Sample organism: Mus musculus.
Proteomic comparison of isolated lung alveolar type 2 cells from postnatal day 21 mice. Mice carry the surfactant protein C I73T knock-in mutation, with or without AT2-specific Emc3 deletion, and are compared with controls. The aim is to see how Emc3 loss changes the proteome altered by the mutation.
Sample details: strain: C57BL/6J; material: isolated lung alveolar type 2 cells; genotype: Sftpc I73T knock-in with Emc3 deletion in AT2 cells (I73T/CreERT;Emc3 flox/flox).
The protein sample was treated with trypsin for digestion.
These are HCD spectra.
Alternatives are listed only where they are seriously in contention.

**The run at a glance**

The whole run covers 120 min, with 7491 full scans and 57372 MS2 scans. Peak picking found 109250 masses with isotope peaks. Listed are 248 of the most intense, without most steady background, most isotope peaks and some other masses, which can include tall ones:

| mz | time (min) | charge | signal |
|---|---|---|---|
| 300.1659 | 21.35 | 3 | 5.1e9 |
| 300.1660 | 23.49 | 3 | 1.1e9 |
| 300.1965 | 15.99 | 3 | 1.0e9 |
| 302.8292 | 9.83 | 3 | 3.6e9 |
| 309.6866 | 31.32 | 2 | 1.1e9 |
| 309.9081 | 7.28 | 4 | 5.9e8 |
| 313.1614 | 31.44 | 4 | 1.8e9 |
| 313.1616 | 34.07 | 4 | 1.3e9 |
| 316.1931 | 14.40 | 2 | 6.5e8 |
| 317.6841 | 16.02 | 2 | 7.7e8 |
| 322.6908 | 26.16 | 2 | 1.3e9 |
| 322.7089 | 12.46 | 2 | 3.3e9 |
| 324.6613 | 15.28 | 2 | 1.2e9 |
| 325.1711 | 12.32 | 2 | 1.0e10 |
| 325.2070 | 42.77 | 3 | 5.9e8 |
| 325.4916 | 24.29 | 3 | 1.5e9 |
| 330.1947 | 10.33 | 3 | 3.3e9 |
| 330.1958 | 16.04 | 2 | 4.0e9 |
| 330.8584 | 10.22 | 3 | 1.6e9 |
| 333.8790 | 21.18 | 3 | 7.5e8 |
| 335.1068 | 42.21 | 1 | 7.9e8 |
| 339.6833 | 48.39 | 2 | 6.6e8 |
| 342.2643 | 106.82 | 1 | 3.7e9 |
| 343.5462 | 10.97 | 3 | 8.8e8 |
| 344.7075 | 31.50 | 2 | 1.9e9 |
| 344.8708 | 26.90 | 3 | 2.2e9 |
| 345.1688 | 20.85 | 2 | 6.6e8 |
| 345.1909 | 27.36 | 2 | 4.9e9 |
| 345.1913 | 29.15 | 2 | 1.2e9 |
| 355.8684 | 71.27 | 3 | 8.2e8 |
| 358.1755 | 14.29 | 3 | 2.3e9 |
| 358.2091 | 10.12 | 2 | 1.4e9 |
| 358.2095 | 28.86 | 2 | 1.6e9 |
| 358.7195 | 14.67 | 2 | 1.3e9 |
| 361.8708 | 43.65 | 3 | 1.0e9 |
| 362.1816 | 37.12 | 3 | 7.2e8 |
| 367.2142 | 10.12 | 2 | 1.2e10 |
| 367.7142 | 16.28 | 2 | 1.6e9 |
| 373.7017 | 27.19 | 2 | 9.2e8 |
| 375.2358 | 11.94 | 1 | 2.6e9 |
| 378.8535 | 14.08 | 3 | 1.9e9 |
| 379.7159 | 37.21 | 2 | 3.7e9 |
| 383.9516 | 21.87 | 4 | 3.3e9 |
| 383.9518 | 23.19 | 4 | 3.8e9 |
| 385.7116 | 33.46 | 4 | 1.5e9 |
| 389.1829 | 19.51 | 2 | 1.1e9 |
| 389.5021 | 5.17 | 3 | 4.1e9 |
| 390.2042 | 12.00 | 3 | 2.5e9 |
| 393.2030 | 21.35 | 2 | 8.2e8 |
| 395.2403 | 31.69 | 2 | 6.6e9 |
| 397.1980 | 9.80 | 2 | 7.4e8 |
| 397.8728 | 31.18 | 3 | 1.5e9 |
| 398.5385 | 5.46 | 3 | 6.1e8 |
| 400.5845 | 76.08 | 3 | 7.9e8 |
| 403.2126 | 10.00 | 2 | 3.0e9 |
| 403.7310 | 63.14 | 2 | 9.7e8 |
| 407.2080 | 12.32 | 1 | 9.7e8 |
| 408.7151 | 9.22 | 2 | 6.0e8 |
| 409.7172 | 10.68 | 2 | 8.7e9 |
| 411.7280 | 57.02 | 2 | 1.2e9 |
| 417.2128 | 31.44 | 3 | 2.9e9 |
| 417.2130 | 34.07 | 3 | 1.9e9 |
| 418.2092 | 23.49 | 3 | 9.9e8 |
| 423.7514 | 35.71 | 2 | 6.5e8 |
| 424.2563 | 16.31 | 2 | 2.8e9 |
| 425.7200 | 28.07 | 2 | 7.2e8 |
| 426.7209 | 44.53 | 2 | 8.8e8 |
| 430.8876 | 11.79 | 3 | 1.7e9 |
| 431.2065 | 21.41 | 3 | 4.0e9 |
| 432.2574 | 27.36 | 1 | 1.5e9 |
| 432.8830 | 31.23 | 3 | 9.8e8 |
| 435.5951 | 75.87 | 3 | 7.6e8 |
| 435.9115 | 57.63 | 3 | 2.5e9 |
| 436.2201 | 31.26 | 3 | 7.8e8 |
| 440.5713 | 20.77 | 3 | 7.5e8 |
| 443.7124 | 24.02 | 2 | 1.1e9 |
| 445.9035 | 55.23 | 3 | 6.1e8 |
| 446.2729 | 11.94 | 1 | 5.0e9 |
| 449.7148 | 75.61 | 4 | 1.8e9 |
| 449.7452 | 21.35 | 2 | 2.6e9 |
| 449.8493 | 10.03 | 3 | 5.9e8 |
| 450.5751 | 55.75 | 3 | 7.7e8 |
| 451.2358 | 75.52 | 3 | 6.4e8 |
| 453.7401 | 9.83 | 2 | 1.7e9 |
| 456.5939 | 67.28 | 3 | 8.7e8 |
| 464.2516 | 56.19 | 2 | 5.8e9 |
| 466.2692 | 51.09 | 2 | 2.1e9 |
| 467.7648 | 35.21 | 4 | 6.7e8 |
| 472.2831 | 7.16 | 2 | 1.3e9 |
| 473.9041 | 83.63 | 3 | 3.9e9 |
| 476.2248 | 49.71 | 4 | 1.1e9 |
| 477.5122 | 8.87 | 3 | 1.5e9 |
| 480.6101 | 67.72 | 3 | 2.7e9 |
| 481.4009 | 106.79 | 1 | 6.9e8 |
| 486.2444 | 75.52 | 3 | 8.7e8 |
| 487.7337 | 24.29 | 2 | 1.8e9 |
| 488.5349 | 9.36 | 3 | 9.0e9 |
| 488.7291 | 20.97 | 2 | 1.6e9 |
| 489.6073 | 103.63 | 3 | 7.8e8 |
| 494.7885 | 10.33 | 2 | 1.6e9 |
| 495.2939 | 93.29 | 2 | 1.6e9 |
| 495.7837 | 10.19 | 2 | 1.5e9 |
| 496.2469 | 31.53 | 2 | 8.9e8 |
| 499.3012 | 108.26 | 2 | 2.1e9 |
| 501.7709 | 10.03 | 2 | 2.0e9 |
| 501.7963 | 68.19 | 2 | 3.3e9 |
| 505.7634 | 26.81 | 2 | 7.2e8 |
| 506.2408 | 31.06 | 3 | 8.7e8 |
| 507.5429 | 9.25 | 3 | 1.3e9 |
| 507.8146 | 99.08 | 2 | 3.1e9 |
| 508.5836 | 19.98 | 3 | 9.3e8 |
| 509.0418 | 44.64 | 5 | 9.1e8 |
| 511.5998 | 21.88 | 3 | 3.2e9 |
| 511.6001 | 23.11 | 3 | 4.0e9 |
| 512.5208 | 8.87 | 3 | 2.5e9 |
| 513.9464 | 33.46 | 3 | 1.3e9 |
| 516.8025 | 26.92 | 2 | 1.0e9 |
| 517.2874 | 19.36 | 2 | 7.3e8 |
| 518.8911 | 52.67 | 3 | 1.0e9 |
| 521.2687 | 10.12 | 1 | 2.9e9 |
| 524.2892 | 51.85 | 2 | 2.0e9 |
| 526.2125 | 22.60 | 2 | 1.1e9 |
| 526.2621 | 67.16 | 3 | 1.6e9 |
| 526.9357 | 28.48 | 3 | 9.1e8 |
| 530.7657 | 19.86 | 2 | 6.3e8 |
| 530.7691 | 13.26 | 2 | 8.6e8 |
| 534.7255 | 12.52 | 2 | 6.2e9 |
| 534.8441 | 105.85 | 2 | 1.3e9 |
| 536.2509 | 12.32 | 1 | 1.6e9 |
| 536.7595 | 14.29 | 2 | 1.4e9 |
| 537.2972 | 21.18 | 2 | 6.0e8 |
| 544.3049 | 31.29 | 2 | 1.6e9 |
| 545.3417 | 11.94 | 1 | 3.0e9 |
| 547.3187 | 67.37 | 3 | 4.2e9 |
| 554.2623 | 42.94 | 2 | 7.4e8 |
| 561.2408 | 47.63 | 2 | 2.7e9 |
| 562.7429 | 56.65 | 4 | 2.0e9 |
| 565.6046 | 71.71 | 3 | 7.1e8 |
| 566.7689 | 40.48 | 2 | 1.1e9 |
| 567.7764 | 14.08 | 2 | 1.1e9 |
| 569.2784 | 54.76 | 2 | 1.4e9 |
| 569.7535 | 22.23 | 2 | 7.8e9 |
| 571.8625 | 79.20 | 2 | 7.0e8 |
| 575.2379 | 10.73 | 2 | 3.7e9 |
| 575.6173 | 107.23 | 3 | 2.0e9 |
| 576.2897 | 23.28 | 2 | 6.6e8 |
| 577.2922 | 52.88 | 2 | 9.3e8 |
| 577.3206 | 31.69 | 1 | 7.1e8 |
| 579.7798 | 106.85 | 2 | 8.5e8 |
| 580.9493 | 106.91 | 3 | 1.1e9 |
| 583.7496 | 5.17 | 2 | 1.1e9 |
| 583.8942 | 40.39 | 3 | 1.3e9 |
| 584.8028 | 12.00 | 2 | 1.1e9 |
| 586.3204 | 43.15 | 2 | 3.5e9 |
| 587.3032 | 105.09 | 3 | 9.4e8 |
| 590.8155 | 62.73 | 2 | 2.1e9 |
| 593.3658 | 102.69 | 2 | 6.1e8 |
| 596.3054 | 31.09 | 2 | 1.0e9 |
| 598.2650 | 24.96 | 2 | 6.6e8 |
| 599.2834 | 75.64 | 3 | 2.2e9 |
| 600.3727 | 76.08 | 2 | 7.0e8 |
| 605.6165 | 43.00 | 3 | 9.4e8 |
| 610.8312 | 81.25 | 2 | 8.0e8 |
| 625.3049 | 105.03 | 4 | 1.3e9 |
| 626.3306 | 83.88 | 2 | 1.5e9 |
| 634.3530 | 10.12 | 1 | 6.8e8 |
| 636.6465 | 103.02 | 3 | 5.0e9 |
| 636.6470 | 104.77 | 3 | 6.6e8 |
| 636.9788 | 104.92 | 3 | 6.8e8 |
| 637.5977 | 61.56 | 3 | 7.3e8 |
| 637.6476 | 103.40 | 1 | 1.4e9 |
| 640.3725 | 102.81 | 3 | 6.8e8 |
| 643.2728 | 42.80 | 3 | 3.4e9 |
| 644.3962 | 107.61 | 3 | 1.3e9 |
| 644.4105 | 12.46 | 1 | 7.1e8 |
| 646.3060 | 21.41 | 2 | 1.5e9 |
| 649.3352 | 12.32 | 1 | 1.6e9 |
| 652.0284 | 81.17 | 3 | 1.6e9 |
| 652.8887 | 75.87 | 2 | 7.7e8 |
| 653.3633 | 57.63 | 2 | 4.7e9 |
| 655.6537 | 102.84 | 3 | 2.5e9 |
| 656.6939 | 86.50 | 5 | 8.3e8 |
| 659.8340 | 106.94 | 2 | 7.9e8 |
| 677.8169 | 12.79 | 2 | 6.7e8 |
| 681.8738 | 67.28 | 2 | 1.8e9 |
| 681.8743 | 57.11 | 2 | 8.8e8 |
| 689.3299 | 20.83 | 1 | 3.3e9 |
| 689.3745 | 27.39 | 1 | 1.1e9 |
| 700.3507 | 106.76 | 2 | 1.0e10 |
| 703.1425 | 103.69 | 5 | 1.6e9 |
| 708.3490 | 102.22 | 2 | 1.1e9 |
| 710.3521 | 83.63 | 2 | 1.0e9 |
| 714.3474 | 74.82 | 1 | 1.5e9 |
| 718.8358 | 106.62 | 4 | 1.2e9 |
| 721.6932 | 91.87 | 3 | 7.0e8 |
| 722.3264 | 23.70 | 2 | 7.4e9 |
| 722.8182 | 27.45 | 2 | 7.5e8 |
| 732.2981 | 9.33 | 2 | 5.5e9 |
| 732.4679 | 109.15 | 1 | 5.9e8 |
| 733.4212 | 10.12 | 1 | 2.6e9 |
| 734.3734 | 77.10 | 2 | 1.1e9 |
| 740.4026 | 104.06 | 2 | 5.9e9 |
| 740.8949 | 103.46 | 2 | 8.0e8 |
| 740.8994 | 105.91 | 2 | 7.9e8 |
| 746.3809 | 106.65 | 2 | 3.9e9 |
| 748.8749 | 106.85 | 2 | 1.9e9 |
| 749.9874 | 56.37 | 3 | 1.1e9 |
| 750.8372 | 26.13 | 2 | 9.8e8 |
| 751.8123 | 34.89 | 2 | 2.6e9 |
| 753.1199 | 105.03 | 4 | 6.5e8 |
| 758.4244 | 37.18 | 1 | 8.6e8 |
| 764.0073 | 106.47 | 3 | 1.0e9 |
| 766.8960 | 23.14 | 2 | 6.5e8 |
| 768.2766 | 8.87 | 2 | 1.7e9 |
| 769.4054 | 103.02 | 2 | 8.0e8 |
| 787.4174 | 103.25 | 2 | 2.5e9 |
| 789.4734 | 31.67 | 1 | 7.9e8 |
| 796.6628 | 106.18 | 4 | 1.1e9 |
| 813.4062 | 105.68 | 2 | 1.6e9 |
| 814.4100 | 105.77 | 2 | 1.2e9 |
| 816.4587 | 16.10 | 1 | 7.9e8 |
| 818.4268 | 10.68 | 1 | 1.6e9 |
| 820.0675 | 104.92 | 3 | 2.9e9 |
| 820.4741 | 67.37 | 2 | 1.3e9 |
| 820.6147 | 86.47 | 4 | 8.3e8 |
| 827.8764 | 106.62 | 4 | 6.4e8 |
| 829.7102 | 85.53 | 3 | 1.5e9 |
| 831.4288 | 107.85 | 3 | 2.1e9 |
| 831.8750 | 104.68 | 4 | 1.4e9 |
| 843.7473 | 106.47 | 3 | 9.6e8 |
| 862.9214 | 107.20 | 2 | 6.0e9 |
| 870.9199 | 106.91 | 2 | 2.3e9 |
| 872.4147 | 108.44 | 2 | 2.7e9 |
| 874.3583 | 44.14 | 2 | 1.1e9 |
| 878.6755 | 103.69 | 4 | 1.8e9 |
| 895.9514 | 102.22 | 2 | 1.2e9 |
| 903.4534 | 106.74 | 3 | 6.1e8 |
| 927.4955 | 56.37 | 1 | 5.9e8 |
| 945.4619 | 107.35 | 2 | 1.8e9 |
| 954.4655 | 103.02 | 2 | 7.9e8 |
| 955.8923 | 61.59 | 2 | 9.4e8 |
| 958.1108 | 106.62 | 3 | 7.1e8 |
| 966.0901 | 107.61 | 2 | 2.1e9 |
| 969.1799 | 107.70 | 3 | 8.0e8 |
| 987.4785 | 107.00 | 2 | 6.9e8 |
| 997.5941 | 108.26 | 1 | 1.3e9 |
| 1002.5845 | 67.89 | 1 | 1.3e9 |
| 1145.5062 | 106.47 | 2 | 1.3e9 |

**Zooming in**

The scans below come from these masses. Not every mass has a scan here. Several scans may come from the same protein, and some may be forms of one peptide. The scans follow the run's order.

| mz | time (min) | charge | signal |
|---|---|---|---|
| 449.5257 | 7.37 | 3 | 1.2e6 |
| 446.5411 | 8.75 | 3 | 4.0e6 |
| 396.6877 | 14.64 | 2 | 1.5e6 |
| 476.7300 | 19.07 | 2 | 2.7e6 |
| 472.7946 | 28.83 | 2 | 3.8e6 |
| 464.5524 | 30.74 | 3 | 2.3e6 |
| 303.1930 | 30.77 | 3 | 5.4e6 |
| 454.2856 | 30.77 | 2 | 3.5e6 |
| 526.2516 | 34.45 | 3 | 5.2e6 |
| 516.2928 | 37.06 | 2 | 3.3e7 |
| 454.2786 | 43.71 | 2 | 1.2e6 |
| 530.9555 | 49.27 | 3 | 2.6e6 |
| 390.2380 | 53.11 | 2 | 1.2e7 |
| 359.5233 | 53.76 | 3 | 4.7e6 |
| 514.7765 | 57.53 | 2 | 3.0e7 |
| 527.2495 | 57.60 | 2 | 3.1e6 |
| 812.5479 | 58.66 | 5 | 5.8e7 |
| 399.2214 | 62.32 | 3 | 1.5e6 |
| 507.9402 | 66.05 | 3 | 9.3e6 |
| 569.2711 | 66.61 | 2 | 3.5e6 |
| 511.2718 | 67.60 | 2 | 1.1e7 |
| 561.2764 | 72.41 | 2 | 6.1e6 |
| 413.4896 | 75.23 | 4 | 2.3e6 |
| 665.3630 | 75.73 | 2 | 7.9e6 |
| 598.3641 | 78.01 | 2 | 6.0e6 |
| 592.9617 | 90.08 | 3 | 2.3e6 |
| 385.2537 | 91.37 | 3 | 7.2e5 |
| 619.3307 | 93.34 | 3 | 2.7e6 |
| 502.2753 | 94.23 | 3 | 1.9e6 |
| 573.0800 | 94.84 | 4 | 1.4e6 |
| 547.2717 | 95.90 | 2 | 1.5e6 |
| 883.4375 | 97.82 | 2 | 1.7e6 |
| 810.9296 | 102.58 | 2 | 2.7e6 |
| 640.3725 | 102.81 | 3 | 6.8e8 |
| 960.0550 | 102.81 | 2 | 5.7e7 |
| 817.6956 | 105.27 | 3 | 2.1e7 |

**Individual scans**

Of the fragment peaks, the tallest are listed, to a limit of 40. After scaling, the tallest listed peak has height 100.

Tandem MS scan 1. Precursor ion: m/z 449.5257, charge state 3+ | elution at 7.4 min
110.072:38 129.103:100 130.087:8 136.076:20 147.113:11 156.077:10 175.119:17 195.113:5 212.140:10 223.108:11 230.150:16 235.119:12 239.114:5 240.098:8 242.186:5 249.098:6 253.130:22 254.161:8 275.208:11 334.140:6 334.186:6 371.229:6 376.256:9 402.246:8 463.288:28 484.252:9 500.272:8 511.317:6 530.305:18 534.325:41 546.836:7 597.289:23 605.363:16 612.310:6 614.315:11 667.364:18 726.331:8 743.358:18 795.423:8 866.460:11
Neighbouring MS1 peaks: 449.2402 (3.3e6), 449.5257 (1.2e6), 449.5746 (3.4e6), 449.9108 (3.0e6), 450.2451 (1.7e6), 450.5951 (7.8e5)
Best candidate: QHGC(cam)MANDANTK
Estimated confidence: 60%
From: ADP-ribosylation factor GTPase-activating protein 2 (Arfgap2, Q99K28), if the peptide is right
Peak identities: imm H (110.072); y1-H2O (129.103); y1-NH3 (130.087); y1 (147.113); y2-H2O (230.150); b2-NH3 (249.098)
Probably mixed in: KLEENEAASTKK, charge 3, m/z 449.91; its peaks: b2 (242.186); y2 (275.208); b3 (371.229); y3 (376.256); y4 (463.288); b4 (500.272); y5 (534.325); y6 (605.363); b5 (614.315); b6 (743.358)

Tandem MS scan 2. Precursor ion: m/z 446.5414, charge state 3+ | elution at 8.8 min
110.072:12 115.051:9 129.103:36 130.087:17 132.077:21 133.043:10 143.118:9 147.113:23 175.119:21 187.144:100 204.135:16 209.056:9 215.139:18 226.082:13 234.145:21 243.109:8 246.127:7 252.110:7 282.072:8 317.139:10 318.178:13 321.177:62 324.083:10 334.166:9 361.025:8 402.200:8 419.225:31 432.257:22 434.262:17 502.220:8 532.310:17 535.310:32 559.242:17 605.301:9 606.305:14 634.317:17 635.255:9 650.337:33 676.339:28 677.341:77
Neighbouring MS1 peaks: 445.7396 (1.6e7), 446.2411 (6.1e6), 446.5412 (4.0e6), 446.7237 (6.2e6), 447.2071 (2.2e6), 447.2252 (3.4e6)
Best candidate: RC(cam)QGGSC(cam)ITNGK
Estimated confidence: 99%
From: Calcium-activated chloride channel regulator 1 (Clca1, Q9D7Z6)
Peak identities: y1-H2O (129.103); y1-NH3 (130.087); imm C(cam) (133.043); y1 (147.113); y2 (204.135); b2 (317.139); y3 (318.178); y4-NH3 (402.200); y4 (419.225); b4 (502.220); y5 (532.310); b5 (559.242)

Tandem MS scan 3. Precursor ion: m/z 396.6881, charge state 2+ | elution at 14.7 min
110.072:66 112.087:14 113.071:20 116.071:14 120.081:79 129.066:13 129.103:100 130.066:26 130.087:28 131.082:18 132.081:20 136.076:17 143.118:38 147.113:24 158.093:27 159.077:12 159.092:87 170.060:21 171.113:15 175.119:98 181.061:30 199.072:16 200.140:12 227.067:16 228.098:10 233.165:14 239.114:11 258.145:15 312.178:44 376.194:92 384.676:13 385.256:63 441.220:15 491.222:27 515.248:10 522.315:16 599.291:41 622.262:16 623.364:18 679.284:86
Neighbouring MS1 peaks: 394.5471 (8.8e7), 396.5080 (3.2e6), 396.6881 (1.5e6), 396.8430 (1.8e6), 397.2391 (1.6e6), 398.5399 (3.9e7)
Best candidate: IGMDGSGR
Estimated confidence: 99%
From: Prolow-density lipoprotein receptor-related protein 1 (Lrp1, Q91ZX7)
Peak identities: imm R-NH3 (112.087); a2 (143.118); y1-NH3 (158.093); b2 (171.113); y1 (175.119); y4 (376.194); y5 (491.222); y6 (622.262); y7 (679.284)

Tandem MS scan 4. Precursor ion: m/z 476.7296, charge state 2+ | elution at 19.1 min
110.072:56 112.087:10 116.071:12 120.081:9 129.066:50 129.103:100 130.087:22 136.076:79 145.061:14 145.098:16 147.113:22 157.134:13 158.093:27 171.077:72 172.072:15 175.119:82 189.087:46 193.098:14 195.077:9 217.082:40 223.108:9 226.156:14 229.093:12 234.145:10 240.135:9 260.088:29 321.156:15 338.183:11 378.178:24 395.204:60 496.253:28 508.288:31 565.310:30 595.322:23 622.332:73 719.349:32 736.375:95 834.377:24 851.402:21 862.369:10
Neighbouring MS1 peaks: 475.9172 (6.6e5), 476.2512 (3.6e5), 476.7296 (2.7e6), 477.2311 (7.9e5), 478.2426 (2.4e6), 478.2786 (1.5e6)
Best candidate: TDNGGLGYR
Estimated confidence: 99%
From: Low-density lipoprotein receptor-related protein 2 (Lrp2, A2ARV4)
Peak identities: imm R-NH3 (112.087); imm Y (136.076); y1-NH3 (158.093); NG internal (172.072); y1 (175.119); a2 (189.087); b2 (217.082); NGG internal (229.093); y2-NH3 (321.156); y2 (338.183); y3-NH3 (378.178); y3 (395.204); y4 (508.288); y5 (565.310); y6 (622.332); y7-NH3 (719.349); y7 (736.375); y8-NH3 (834.377); y8 (851.402)

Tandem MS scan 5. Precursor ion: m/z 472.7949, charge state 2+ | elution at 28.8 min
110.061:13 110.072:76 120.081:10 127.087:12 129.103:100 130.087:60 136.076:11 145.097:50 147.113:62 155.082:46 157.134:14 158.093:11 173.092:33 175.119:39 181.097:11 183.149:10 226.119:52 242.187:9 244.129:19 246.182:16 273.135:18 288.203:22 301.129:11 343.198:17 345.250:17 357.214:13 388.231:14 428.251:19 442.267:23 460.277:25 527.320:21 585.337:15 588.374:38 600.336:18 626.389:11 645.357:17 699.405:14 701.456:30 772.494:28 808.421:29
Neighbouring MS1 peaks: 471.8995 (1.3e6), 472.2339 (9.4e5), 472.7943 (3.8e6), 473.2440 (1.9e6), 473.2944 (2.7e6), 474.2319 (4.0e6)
Best candidate: ATALKDVVK
Estimated confidence: 99%
From: Protein disulfide-isomerase A6 (Pdia6, Q922R8)
Peak identities: y1-H2O (129.103); y1-NH3 (130.087); a2 (145.097); y1 (147.113); b2-H2O (155.082); b2 (173.092); b3-H2O (226.119); LK internal (242.187); b3 (244.129); y2 (246.182); KDV internal (343.198); y3 (345.250); b4 (357.214); ALKD internal (428.251); y4-H2O (442.267); y4 (460.277); y5 (588.374); b6 (600.336); b7 (699.405); y6 (701.456); y7 (772.494)

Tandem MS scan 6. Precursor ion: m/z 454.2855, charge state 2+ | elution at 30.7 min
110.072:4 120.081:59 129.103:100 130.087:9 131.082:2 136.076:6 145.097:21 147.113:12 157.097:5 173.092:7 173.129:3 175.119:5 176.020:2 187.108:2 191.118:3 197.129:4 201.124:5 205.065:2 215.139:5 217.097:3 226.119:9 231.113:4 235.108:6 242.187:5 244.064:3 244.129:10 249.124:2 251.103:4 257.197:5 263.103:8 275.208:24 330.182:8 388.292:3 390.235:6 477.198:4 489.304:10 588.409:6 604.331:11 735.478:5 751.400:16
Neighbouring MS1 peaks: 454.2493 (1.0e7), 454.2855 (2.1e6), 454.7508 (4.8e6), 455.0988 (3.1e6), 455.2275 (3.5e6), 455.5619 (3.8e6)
Best candidate: TAFTVIKK
Estimated confidence: 99%
From: Calcium-activated chloride channel regulator 1 (Clca1, Q9D7Z6)
Peak identities: imm F (120.081); y1-H2O (129.103); y1-NH3 (130.087); a2 (145.097); y1 (147.113); b2 (173.092); y2-H2O (257.197); y2 (275.208); y3 (388.292); y5 (588.409); y6 (735.478)

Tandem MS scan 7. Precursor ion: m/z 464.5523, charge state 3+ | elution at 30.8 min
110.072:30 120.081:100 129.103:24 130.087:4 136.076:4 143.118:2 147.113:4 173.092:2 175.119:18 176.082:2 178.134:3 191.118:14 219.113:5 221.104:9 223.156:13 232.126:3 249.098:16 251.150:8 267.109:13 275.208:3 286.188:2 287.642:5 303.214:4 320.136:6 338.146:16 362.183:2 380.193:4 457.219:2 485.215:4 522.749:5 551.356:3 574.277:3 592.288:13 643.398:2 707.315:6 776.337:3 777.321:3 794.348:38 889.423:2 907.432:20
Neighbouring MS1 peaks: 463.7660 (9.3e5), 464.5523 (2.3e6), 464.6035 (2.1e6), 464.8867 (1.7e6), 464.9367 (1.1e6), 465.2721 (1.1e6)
Best candidate: QQNVQSTSQDEK
Estimated confidence: 90%
From: WASH complex subunit 4 (Washc4, Q3UMB9)
Peak identities: y1-H2O (129.103); y1-NH3 (130.087); y1 (147.113); y6 (707.315); y7-H2O (776.337); y7-NH3 (777.321); y7 (794.348)

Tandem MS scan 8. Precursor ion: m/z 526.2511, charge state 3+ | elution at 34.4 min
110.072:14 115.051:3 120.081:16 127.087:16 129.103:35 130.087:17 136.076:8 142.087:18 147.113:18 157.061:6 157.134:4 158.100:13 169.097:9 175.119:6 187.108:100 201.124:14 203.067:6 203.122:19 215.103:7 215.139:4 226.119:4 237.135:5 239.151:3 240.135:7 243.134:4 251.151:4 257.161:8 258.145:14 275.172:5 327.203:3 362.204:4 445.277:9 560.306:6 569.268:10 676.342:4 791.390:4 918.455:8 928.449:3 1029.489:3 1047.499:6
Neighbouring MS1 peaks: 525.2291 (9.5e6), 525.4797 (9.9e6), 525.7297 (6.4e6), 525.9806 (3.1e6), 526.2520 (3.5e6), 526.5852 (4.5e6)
Best candidate: DVSDIEDDKDGIQK
Estimated confidence: 99%
From: Hexokinase-2 (Hk2, O08528)
Peak identities: y1-H2O (129.103); y1-NH3 (130.087); y1 (147.113); a2 (187.108); SD internal (203.067); b2 (215.103); IE-CO internal (215.139); IE internal (243.134); y2-H2O (257.161); y2-NH3 (258.145); y2 (275.172); y4 (445.277); y5 (560.306); y8 (918.455); y9-H2O (1029.489); y9 (1047.499)

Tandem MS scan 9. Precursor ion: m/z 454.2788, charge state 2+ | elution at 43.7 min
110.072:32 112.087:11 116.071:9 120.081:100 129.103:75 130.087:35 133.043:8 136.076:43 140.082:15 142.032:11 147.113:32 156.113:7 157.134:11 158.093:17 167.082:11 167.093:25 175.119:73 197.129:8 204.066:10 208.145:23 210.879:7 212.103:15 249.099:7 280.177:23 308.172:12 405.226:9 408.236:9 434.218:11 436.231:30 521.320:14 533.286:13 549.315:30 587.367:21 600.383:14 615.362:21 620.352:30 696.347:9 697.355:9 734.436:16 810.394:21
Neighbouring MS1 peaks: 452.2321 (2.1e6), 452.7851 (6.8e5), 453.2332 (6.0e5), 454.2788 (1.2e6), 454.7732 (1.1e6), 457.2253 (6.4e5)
Best candidate: unassigned

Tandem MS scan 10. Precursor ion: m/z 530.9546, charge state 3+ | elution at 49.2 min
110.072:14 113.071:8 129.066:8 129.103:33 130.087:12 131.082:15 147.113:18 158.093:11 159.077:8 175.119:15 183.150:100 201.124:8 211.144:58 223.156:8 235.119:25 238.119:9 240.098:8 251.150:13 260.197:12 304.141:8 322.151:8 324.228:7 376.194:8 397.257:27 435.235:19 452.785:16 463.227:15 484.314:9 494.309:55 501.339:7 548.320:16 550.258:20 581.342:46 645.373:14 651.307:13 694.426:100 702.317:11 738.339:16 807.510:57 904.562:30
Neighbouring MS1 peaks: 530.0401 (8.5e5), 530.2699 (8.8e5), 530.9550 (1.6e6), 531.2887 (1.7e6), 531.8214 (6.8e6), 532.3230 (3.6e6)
Best candidate: KLELQQLSTSSSGGR
Estimated confidence: 90%
From: Cholecystokinin receptor type A (Cckar, O08786)
Peak identities: y1-NH3 (158.093); y1 (175.119); y4 (376.194); y5 (463.227); b4 (484.314); y6 (550.258); y7 (651.307); y8 (738.339)

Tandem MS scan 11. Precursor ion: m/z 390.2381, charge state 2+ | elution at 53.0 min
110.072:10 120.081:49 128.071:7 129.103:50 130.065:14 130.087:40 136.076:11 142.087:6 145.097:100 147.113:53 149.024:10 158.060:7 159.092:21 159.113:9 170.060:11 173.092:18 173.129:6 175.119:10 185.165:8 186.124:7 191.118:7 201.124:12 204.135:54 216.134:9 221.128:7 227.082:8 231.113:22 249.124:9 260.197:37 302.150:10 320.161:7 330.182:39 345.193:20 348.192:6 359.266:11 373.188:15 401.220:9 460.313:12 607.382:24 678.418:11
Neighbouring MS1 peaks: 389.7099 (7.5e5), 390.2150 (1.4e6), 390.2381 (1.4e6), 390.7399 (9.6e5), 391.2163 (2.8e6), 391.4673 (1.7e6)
Against scan 6, the neutral mass is about 128.09 Da lighter. Recurring here: scan 6's b2 and y1. Shifted by that mass: that scan's y3 to 260.197 (y2 here), y5 to 460.313 (y4 here), y6 to 607.382 (y5 here).
Best candidate: TAFTVIK
Estimated confidence: 99%
From: Calcium-activated chloride channel regulator 1 (Clca1, Q9D7Z6)
Peak identities: imm F (120.081); y1-H2O (129.103); y1-NH3 (130.087); a2 (145.097); y1 (147.113); b2 (173.092); TV-CO internal (173.129); TV internal (201.124); FT-CO internal (221.128); FT-H2O internal (231.113); FT internal (249.124); y2 (260.197); b3-H2O (302.150); b3 (320.161); FTV-H2O internal (330.182); FTV internal (348.192); y3 (359.266); y4 (460.313); y5 (607.382); y6 (678.418)

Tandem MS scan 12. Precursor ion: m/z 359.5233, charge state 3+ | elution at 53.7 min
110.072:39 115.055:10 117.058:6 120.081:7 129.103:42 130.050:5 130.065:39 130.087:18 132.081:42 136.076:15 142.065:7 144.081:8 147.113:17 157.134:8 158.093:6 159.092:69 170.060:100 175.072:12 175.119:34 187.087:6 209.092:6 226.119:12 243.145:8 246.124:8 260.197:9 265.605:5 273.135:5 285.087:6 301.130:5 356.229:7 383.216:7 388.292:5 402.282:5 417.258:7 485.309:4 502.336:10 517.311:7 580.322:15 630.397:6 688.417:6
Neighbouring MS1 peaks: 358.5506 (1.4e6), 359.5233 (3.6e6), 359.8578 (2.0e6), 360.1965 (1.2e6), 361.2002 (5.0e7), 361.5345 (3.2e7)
Best candidate: WDSWNKLK
Estimated confidence: 99%
From: Acyl-CoA-binding protein (Dbi, P31786)
Peak identities: y1-H2O (129.103); y1-NH3 (130.087); y1 (147.113); imm W (159.092); y2 (260.197); NKL internal (356.229); y3 (388.292); y4-NH3 (485.309); y4 (502.336); y5 (688.417)

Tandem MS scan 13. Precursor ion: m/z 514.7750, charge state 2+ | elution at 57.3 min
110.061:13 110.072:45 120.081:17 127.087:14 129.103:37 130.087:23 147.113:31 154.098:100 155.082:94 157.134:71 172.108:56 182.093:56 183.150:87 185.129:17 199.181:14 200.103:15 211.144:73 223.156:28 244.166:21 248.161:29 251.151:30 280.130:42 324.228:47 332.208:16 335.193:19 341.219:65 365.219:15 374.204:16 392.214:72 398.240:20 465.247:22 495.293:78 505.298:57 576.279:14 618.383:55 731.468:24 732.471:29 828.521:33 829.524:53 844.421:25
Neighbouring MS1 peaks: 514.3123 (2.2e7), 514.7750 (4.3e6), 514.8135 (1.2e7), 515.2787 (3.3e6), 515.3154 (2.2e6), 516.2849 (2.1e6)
Best candidate: ALDSFPGPPK
Estimated confidence: 99%
From: Cytochrome P450 4B1 (Cyp4b1, Q64462)
Peak identities: imm F (120.081); y1-H2O (129.103); y1-NH3 (130.087); y1 (147.113); a2 (157.134); b2 (185.129); y2 (244.166); y3 (341.219); y4 (398.240); y5 (495.293); y8 (844.421)
Probably mixed in: QAPLLIGSTK, charge 2, m/z 514.31; its peaks: b2 (200.103); y2 (248.161); y3 (335.193); y4 (392.214); y5 (505.298); y6 (618.383); y7 (731.468); y8 (828.521)

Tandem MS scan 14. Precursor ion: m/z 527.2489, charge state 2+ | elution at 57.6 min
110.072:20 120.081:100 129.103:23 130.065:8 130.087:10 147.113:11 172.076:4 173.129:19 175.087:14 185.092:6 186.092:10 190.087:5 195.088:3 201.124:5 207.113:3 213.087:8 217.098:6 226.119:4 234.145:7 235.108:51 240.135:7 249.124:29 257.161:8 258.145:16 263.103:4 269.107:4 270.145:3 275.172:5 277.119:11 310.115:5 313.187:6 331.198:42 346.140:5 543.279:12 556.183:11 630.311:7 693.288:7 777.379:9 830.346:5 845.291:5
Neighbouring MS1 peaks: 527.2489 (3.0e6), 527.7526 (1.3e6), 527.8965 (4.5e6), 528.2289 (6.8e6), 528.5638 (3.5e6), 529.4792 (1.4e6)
Best candidate: FEFSPDPSK
Estimated confidence: 99%
From: Cytochrome P450 4B1 (Cyp4b1, Q64462)
Peak identities: imm F (120.081); y1-H2O (129.103); y1-NH3 (130.087); y1 (147.113); SP internal (185.092); FS-CO internal (207.113); PD internal (213.087); FS-H2O internal (217.098); y2 (234.145); FS internal (235.108); a2 (249.124); b2 (277.119); y3-H2O (313.187); y3 (331.198); y5 (543.279); y6 (630.311); y7 (777.379)

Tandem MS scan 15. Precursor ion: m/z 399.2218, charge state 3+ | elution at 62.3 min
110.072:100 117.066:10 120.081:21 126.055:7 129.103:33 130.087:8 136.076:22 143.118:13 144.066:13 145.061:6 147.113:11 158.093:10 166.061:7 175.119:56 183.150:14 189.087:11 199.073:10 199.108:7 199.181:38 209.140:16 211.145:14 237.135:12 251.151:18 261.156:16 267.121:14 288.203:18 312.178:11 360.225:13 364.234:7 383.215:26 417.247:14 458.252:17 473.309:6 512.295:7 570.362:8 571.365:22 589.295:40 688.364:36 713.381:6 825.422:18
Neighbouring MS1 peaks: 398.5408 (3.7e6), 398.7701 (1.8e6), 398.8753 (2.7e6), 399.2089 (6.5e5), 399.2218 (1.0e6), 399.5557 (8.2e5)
Best candidate: SGLIHVGDELR
Estimated confidence: 99%
From: MAGUK p55 subfamily member 7 (Mpp7, Q8BVD5)
Peak identities: imm H (110.072); a2 (117.066); b2 (145.061); y1-NH3 (158.093); y1 (175.119); HV-CO internal (209.140); HV internal (237.135); IH internal (251.151); y2 (288.203); LIH internal (364.234); y3 (417.247); y5 (589.295); y6 (688.364); y7 (825.422)

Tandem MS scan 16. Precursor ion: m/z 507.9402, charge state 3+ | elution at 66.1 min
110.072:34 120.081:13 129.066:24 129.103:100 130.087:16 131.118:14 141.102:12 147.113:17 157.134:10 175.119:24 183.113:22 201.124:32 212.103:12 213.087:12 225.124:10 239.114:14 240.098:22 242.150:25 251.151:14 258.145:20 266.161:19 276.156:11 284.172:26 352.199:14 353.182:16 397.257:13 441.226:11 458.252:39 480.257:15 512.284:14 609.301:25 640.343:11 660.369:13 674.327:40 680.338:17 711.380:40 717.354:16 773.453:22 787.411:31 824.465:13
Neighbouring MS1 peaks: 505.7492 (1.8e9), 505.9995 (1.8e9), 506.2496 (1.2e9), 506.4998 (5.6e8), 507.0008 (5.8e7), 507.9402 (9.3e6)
Best candidate: QQLQEALAQDLHK
Estimated confidence: 99%
From: Aldehyde dehydrogenase family 3 member B1 (Aldh3b1, Q80VQ0)
Peak identities: imm H (110.072); y1-H2O (129.103); y1-NH3 (130.087); y1 (147.113); b2-H2O (239.114); b2-NH3 (240.098); y2-H2O (266.161); y2 (284.172); b3-H2O (352.199); b3-NH3 (353.182); y3 (397.257); b4-H2O (480.257); y4 (512.284); b5-H2O (609.301); y5 (640.343); b6-H2O (680.338); y6 (711.380); y7 (824.465)

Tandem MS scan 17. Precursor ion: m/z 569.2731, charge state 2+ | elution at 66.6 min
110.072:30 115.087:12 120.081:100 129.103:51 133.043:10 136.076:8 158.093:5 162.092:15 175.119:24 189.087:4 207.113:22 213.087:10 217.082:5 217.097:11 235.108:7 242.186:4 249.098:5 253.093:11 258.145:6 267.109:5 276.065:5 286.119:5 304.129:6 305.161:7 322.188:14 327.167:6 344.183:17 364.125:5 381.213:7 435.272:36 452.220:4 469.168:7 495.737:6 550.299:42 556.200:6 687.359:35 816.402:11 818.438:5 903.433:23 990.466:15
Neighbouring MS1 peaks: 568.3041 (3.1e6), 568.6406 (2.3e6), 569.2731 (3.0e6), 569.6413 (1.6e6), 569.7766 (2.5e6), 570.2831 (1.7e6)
Best candidate: FSSEHDIFR
Estimated confidence: 99%
From: Long-chain specific acyl-CoA dehydrogenase, mitochondrial (Acadl, P51174)
Peak identities: imm H (110.072); imm F (120.081); y1-NH3 (158.093); y1 (175.119); SE-CO internal (189.087); a2 (207.113); SE internal (217.082); b2-H2O (217.097); b2 (235.108); EH-H2O internal (249.098); HD internal (253.093); EH internal (267.109); b3-H2O (304.129); y2-NH3 (305.161); y2 (322.188); y5^2+ (344.183); y3 (435.272); y7^2+ (452.220); SEHD internal (469.168); y8^2+ (495.737); y4 (550.299); y5 (687.359); y6 (816.402); y7 (903.433); y8 (990.466)

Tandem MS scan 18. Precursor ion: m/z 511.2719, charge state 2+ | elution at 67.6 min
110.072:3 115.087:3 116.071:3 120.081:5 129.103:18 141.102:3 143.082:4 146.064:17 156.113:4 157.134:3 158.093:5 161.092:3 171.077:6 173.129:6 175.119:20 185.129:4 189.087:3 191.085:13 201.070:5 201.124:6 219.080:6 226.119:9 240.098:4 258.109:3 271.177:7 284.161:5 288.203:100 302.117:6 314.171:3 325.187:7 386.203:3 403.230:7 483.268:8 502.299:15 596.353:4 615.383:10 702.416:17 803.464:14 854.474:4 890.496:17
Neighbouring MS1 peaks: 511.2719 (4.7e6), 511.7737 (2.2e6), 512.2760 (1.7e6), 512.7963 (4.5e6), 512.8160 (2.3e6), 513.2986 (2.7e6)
Best candidate: MSTSIVDLR
Estimated confidence: 99%
From: Calcium-activated chloride channel regulator 1 (Clca1, Q9D7Z6)
Peak identities: y1-NH3 (158.093); ST-CO internal (161.092); ST-H2O internal (171.077); SI-CO internal (173.129); y1 (175.119); ST internal (189.087); a2 (191.085); b2-H2O (201.070); SI internal (201.124); b2 (219.080); y2-NH3 (271.177); y2 (288.203); b3-H2O (302.117); y3-NH3 (386.203); y3 (403.230); y4 (502.299); y5 (615.383); y6 (702.416); y7 (803.464); y8 (890.496)

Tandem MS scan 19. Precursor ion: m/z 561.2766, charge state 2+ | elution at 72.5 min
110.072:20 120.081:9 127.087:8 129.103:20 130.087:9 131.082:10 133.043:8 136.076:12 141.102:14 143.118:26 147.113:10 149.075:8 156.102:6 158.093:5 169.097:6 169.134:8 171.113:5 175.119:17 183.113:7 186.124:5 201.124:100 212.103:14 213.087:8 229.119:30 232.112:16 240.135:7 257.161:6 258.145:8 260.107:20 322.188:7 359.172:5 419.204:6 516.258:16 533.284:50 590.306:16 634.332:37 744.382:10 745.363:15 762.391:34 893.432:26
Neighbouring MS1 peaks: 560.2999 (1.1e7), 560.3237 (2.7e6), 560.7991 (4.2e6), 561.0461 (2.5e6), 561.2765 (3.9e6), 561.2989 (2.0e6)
Best candidate: DLMQTPNFR
Estimated confidence: 99%
From: Glycerol-3-phosphate dehydrogenase [NAD(+)], cytoplasmic (Gpd1, P13707)
Peak identities: imm F (120.081); y1-NH3 (158.093); y1 (175.119); a2 (201.124); PN internal (212.103); b2 (229.119); MQ-CO internal (232.112); MQ internal (260.107); y2 (322.188); PNF internal (359.172); y3-NH3 (419.204); y4-NH3 (516.258); y4 (533.284); y5 (634.332); y6-H2O (744.382); y6-NH3 (745.363); y6 (762.391); y7 (893.432)

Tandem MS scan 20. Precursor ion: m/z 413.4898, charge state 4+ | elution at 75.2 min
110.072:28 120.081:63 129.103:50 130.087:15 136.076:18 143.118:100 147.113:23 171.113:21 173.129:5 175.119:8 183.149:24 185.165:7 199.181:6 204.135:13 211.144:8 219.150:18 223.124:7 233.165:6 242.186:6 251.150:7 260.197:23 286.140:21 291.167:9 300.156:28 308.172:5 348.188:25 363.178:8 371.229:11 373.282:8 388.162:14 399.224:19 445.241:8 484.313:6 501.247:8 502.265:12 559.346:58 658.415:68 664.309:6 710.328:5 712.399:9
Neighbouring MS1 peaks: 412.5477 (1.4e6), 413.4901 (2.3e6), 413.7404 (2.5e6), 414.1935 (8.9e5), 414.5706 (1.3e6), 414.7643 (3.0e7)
Best candidate: NGIHLYLKPLGPGSGK
Estimated confidence: 99%
From: Cytochrome P450 4B1 (Cyp4b1, Q64462)
Peak identities: imm H (110.072); y1-H2O (129.103); y1-NH3 (130.087); imm Y (136.076); y1 (147.113); y2 (204.135); y5^2+ (223.124); y3 (291.167); GIH internal (308.172); y4 (348.188); y5 (445.241); y6 (502.265); y8 (712.399)

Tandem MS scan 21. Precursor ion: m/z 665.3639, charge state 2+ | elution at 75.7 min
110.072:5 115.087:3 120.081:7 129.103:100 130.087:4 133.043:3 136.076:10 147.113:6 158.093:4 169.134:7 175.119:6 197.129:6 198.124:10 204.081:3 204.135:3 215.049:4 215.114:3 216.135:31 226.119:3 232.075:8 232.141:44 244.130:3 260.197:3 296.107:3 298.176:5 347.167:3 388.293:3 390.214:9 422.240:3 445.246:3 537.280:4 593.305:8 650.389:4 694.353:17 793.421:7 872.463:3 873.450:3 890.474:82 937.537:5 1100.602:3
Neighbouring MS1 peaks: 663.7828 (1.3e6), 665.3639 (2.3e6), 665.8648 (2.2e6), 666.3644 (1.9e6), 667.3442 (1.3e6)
Best candidate: (pyro)-QLSKPVTFVDGR
Estimated confidence: 99%
From: Cytochrome P450 4B1 (Cyp4b1, Q64462)
Peak identities: imm F (120.081); y1-NH3 (158.093); y1 (175.119); a2 (197.129); SK-H2O internal (198.124); y2-NH3 (215.114); SK internal (216.135); y2 (232.141); PVT internal (298.176); y3 (347.167); b4-H2O (422.240); PVTF internal (445.246); y5 (593.305); y6 (694.353); y7 (793.421); y8-H2O (872.463); y8-NH3 (873.450); y8 (890.474)

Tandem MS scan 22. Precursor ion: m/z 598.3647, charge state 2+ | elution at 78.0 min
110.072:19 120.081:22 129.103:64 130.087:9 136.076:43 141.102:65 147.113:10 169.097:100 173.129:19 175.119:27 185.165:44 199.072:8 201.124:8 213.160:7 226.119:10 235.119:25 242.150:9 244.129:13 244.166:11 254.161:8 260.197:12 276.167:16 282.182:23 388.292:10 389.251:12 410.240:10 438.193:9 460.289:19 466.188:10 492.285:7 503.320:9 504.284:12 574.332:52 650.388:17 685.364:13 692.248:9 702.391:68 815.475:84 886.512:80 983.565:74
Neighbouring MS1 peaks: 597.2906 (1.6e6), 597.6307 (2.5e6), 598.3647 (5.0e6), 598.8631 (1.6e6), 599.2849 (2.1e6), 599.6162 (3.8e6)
Best candidate: LVPALQNAITR
Estimated confidence: 99%
From: Aldehyde dehydrogenase family 3 member B1 (Aldh3b1, Q80VQ0) (or a close relative)
Peak identities: PA-CO internal (141.102); PA internal (169.097); y1 (175.119); a2 (185.165); b2 (213.160); LQ internal (242.150); y2 (276.167); PAL internal (282.182); y3 (389.251); PALQ internal (410.240); y4 (460.289); y9^2+ (492.285); y5 (574.332); y6-NH3 (685.364); y6 (702.391); y7 (815.475); y8 (886.512); y9 (983.565)

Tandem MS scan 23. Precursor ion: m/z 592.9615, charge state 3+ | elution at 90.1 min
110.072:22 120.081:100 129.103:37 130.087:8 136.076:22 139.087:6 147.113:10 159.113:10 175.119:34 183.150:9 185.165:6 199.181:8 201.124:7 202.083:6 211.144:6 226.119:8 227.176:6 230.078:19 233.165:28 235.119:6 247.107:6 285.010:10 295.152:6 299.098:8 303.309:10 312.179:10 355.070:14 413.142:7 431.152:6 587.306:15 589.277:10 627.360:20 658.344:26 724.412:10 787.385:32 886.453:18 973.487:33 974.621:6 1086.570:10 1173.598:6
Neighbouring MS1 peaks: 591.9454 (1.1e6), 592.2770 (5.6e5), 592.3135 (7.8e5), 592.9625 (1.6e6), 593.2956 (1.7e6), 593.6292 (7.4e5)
Best candidate: IFNDNSLSVEAFQHR
Estimated confidence: 99%
From: Signal transducer and transcription activator 6 (Stat6, P52633)
Peak identities: imm H (110.072); imm F (120.081); y1 (175.119); SL internal (201.124); NS internal (202.083); ND internal (230.078); a2 (233.165); y2-NH3 (295.152); y2 (312.179); NDNS internal (431.152); y4 (587.306); y5 (658.344); y6 (787.385); y7 (886.453); y8 (973.487); y9 (1086.570); y10 (1173.598)

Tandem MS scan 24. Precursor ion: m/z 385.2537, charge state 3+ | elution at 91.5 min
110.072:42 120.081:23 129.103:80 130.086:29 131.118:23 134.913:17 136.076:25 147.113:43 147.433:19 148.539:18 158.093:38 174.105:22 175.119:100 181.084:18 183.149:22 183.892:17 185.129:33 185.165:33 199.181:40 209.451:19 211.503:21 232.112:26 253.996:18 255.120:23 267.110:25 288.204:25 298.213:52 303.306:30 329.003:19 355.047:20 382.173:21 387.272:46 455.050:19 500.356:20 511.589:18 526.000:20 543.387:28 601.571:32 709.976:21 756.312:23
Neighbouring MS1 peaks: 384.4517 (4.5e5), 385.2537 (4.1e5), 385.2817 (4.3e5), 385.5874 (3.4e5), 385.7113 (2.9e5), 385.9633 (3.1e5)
Best candidate: none found

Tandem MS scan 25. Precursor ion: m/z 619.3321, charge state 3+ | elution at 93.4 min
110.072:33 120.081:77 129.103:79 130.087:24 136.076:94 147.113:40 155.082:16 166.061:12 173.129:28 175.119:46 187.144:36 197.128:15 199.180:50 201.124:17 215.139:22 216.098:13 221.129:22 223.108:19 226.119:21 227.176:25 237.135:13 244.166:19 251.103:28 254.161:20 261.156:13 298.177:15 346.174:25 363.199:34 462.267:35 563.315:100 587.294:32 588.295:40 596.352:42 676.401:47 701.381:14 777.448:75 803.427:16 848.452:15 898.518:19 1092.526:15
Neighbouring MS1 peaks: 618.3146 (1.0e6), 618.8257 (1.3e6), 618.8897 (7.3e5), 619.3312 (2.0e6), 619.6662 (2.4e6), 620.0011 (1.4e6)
Best candidate: YSIQASSQTLTLTVTSR
Estimated confidence: 90%
From: Calcium-activated chloride channel regulator 1 (Clca1, Q9D7Z6)
Peak identities: imm Y (136.076); y1 (175.119); a2 (223.108); b2 (251.103); b3-H2O (346.174); y3 (363.199); y4 (462.267); y5 (563.315); y6 (676.401); y7 (777.448)

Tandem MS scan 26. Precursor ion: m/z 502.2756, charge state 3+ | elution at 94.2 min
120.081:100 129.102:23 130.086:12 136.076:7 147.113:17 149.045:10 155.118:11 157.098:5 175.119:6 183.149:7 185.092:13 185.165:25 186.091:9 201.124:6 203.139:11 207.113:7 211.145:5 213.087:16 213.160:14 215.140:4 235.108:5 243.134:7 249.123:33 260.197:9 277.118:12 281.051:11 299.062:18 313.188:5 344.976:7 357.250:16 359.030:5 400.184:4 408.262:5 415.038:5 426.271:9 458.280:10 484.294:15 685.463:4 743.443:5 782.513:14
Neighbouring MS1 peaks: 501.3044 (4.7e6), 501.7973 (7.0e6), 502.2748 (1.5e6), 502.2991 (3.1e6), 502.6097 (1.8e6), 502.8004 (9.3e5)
Relative to scan 14, this peptide measures about 451.32 Da heavier. Recurring here: that scan's b2 and y1. Moved by the same mass: that scan's y2 to 685.463 (y6 here), y3 to 782.513 (y7 here).
Best candidate: FEFSPDPSKIPIK
Estimated confidence: 99%
From: Cytochrome P450 4B1 (Cyp4b1, Q64462)
Peak identities: imm F (120.081); y1-H2O (129.102); y1-NH3 (130.086); y1 (147.113); SP-CO internal (157.098); IP-CO internal (183.149); SP internal (185.092); FS-CO internal (207.113); IP internal (211.145); PD internal (213.087); FS internal (235.108); a2 (249.123); y2 (260.197); b2 (277.118); PSK internal (313.188); y3 (357.250); PSKI internal (426.271); y6 (685.463); y7 (782.513)

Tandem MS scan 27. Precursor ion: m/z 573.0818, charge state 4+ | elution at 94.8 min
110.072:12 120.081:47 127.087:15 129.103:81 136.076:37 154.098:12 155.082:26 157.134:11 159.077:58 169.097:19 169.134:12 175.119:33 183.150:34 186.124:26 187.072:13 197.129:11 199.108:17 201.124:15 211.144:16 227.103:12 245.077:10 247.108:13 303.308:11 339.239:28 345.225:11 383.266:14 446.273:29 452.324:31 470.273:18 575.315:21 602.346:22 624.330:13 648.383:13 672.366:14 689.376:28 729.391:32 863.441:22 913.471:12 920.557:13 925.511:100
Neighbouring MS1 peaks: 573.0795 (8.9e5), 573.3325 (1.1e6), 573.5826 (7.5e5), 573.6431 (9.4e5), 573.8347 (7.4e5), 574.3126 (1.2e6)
Best candidate: (cam)-GQKVLDSGAPIKIPVGPETLGR
Estimated confidence: 20%
Lower-ranked matches: GQK(cam)VLDSGAPIKIPVGPETLGR [15%]
Positional isomers that this scan does not fully resolve.
From: ATP synthase F(1) complex catalytic subunit beta, mitochondrial (Atp5f1b, P56480), if the peptide is right
Peak identities for the first candidate: y1 (175.119); PIK internal (339.239); y3 (345.225); y4 (446.273); PIKI internal (452.324); b4 (470.273); y5 (575.315); y6 (672.366); y7 (729.391); b9 (913.471); y9 (925.511)

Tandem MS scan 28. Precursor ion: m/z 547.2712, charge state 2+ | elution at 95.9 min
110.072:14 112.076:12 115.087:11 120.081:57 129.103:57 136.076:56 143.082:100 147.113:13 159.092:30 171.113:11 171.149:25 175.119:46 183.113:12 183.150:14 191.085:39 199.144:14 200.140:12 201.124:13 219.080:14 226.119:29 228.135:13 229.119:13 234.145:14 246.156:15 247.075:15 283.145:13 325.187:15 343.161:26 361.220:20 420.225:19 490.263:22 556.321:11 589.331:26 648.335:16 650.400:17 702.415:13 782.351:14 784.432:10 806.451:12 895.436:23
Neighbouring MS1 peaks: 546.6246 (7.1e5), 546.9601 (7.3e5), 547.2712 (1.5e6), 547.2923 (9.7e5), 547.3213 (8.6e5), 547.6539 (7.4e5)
Best candidate: SMNIDLWSK
Estimated confidence: 99%
From: Leucine-rich PPR motif-containing protein, mitochondrial (Lrpprc, Q6PB66)
Peak identities: y1-H2O (129.103); y1 (147.113); imm W (159.092); a2 (191.085); b2 (219.080); y2 (234.145); y3 (420.225); y5 (648.335)

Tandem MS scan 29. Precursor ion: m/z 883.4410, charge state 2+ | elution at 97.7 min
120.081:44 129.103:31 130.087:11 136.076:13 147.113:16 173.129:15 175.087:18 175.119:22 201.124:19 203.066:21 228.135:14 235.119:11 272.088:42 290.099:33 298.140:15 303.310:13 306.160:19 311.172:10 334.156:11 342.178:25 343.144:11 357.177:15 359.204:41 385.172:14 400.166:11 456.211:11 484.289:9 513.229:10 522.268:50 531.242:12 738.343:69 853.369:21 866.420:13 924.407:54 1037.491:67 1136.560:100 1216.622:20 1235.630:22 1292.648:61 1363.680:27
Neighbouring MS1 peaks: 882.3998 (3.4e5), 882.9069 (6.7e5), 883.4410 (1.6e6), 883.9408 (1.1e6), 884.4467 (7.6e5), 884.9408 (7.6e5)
Best candidate: SDSLAGVVIADSEYPSR
Estimated confidence: 99%
From: Synaptobrevin homolog YKT6 (Ykt6, Q9CQW1)
Peak identities: imm Y (136.076); SL-CO internal (173.129); y1 (175.119); SL internal (201.124); b2 (203.066); AGV internal (228.135); b3-H2O (272.088); b3 (290.099); y3-NH3 (342.178); y3 (359.204); b4-H2O (385.172); b5-H2O (456.211); b6-H2O (513.229); y4 (522.268); b6 (531.242); y6 (738.343); y7 (853.369); y8 (924.407); y9 (1037.491); y10 (1136.560); y11 (1235.630); y12 (1292.648); y13 (1363.680)

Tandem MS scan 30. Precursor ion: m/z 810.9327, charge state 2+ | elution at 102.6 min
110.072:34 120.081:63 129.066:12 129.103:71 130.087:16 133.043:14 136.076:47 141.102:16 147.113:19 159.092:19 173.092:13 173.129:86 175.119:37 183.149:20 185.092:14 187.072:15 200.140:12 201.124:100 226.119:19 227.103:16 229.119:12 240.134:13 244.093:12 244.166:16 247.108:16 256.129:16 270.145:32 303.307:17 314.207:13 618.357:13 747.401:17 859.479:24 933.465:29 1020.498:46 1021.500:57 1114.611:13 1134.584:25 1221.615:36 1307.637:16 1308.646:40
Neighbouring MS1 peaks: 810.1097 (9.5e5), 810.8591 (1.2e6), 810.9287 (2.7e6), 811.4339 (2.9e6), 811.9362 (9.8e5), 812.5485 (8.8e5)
Best candidate: SILSSLSGEELQTTR
Estimated confidence: 90%
From: Protein FAM114A2 (Fam114a2, Q8VE88)
Peak identities: a2 (173.129); y1 (175.119); b2 (201.124); b3 (314.207); y5 (618.357); y6 (747.401); y8 (933.465); y9 (1020.498); y9 isotope (1021.500); y12 (1307.637)

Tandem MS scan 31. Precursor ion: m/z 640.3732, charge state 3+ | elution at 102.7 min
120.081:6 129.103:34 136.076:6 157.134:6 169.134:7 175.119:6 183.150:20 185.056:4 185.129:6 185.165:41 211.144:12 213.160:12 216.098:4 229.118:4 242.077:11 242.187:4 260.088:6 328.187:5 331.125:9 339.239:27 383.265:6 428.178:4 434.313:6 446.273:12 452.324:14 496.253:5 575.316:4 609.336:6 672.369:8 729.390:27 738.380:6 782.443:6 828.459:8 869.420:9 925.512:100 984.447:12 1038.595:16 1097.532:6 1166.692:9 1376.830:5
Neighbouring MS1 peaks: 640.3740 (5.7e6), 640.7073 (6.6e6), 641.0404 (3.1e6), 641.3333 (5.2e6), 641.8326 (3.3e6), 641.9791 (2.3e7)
Best candidate: VLDSGAPIKIPVGPETLGR
Estimated confidence: 99%
From: ATP synthase F(1) complex catalytic subunit beta, mitochondrial (Atp5f1b, P56480)
Peak identities: y1 (175.119); PI-CO internal (183.150); a2 (185.165); PI internal (211.144); b2 (213.160); SGA internal (216.098); LD internal (229.118); DSG-H2O internal (242.077); IK internal (242.187); DSG internal (260.088); b3 (328.187); DSGA internal (331.125); PIK internal (339.239); y4 (446.273); PIKI internal (452.324); y5 (575.316); y6 (672.369); y7 (729.390); y8 (828.459); y9 (925.512); y10 (1038.595); y11 (1166.692); y13 (1376.830)
Probably mixed in: LALDMEISAYR, charge 2, m/z 641.33; its peaks: b2 (185.129); y4 (496.253); y5 (609.336); y6 (738.380); y7 (869.420); y8 (984.447); y9 (1097.532)

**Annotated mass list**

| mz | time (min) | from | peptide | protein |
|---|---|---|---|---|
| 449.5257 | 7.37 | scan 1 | QHGC(cam)MANDANTK (uncertain) | Arfgap2, if the peptide is right |
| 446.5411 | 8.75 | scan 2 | RC(cam)QGGSC(cam)ITNGK | Clca1 |
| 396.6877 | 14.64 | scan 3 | IGMDGSGR | Lrp1 |
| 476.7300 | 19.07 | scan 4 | TDNGGLGYR | Lrp2 |
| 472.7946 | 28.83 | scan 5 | ATALKDVVK | Pdia6 |
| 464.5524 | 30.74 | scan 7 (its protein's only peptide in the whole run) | QQNVQSTSQDEK | Washc4 (rests on one peptide) |
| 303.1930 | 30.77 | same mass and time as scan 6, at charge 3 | TAFTVIKK | Clca1 |
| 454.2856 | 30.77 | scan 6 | TAFTVIKK | Clca1 |
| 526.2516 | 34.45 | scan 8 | DVSDIEDDKDGIQK | Hk2 |
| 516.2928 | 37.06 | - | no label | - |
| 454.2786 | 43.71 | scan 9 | no label | - |
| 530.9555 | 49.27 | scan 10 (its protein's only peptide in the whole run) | KLELQQLSTSSSGGR | Cckar (rests on one peptide) |
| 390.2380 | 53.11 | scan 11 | TAFTVIK | Clca1 |
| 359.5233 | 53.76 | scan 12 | WDSWNKLK | Dbi |
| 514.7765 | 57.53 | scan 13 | ALDSFPGPPK | Cyp4b1 |
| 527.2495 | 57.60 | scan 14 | FEFSPDPSK | Cyp4b1 |
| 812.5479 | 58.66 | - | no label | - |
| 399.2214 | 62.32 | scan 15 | SGLIHVGDELR | Mpp7 |
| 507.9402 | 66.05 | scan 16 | QQLQEALAQDLHK | Aldh3b1 |
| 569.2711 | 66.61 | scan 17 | FSSEHDIFR | Acadl |
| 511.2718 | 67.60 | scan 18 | MSTSIVDLR | Clca1 |
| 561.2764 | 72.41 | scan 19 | DLMQTPNFR | Gpd1 |
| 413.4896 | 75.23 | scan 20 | NGIHLYLKPLGPGSGK | Cyp4b1 |
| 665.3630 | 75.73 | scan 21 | (pyro)-QLSKPVTFVDGR | Cyp4b1 |
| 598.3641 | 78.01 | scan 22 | LVPALQNAITR | Aldh3b1 (or a close relative) |
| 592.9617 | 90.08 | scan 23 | IFNDNSLSVEAFQHR | Stat6 |
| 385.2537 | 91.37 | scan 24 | no label | - |
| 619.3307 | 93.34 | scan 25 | YSIQASSQTLTLTVTSR | Clca1 |
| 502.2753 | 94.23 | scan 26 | FEFSPDPSKIPIK | Cyp4b1 |
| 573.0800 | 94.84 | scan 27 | (cam)-GQKVLDSGAPIKIPVGPETLGR (only a guess) | Atp5f1b, if the peptide is right |
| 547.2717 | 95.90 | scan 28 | SMNIDLWSK | Lrpprc |
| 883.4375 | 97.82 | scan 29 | SDSLAGVVIADSEYPSR | Ykt6 |
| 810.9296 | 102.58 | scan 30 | SILSSLSGEELQTTR | Fam114a2 |
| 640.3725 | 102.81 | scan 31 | VLDSGAPIKIPVGPETLGR | Atp5f1b |
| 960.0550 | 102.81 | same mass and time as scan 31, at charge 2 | VLDSGAPIKIPVGPETLGR | Atp5f1b |
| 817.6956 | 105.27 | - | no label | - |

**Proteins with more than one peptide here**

- Scans 2, 6, 11, 18 and 25: 5 peptides of Calcium-activated chloride channel regulator 1 (Clca1, Q9D7Z6). These scans cover residues 199-210, 392-399, 567-583 and 792-800 of its 913 residues.
- Scans 13, 14, 20, 21 and 26: 5 peptides of Cytochrome P450 4B1 (Cyp4b1, Q64462). These scans cover residues 42-51, 386-397, 474-486 and 496-511 of its 511 residues.
- Scans 16 and 22: 2 peptides of Aldehyde dehydrogenase family 3 member B1 (Aldh3b1, Q80VQ0). These scans cover residues 42-54 and 260-270 of its 468 residues. 1 of the peptides could also come from a close relative.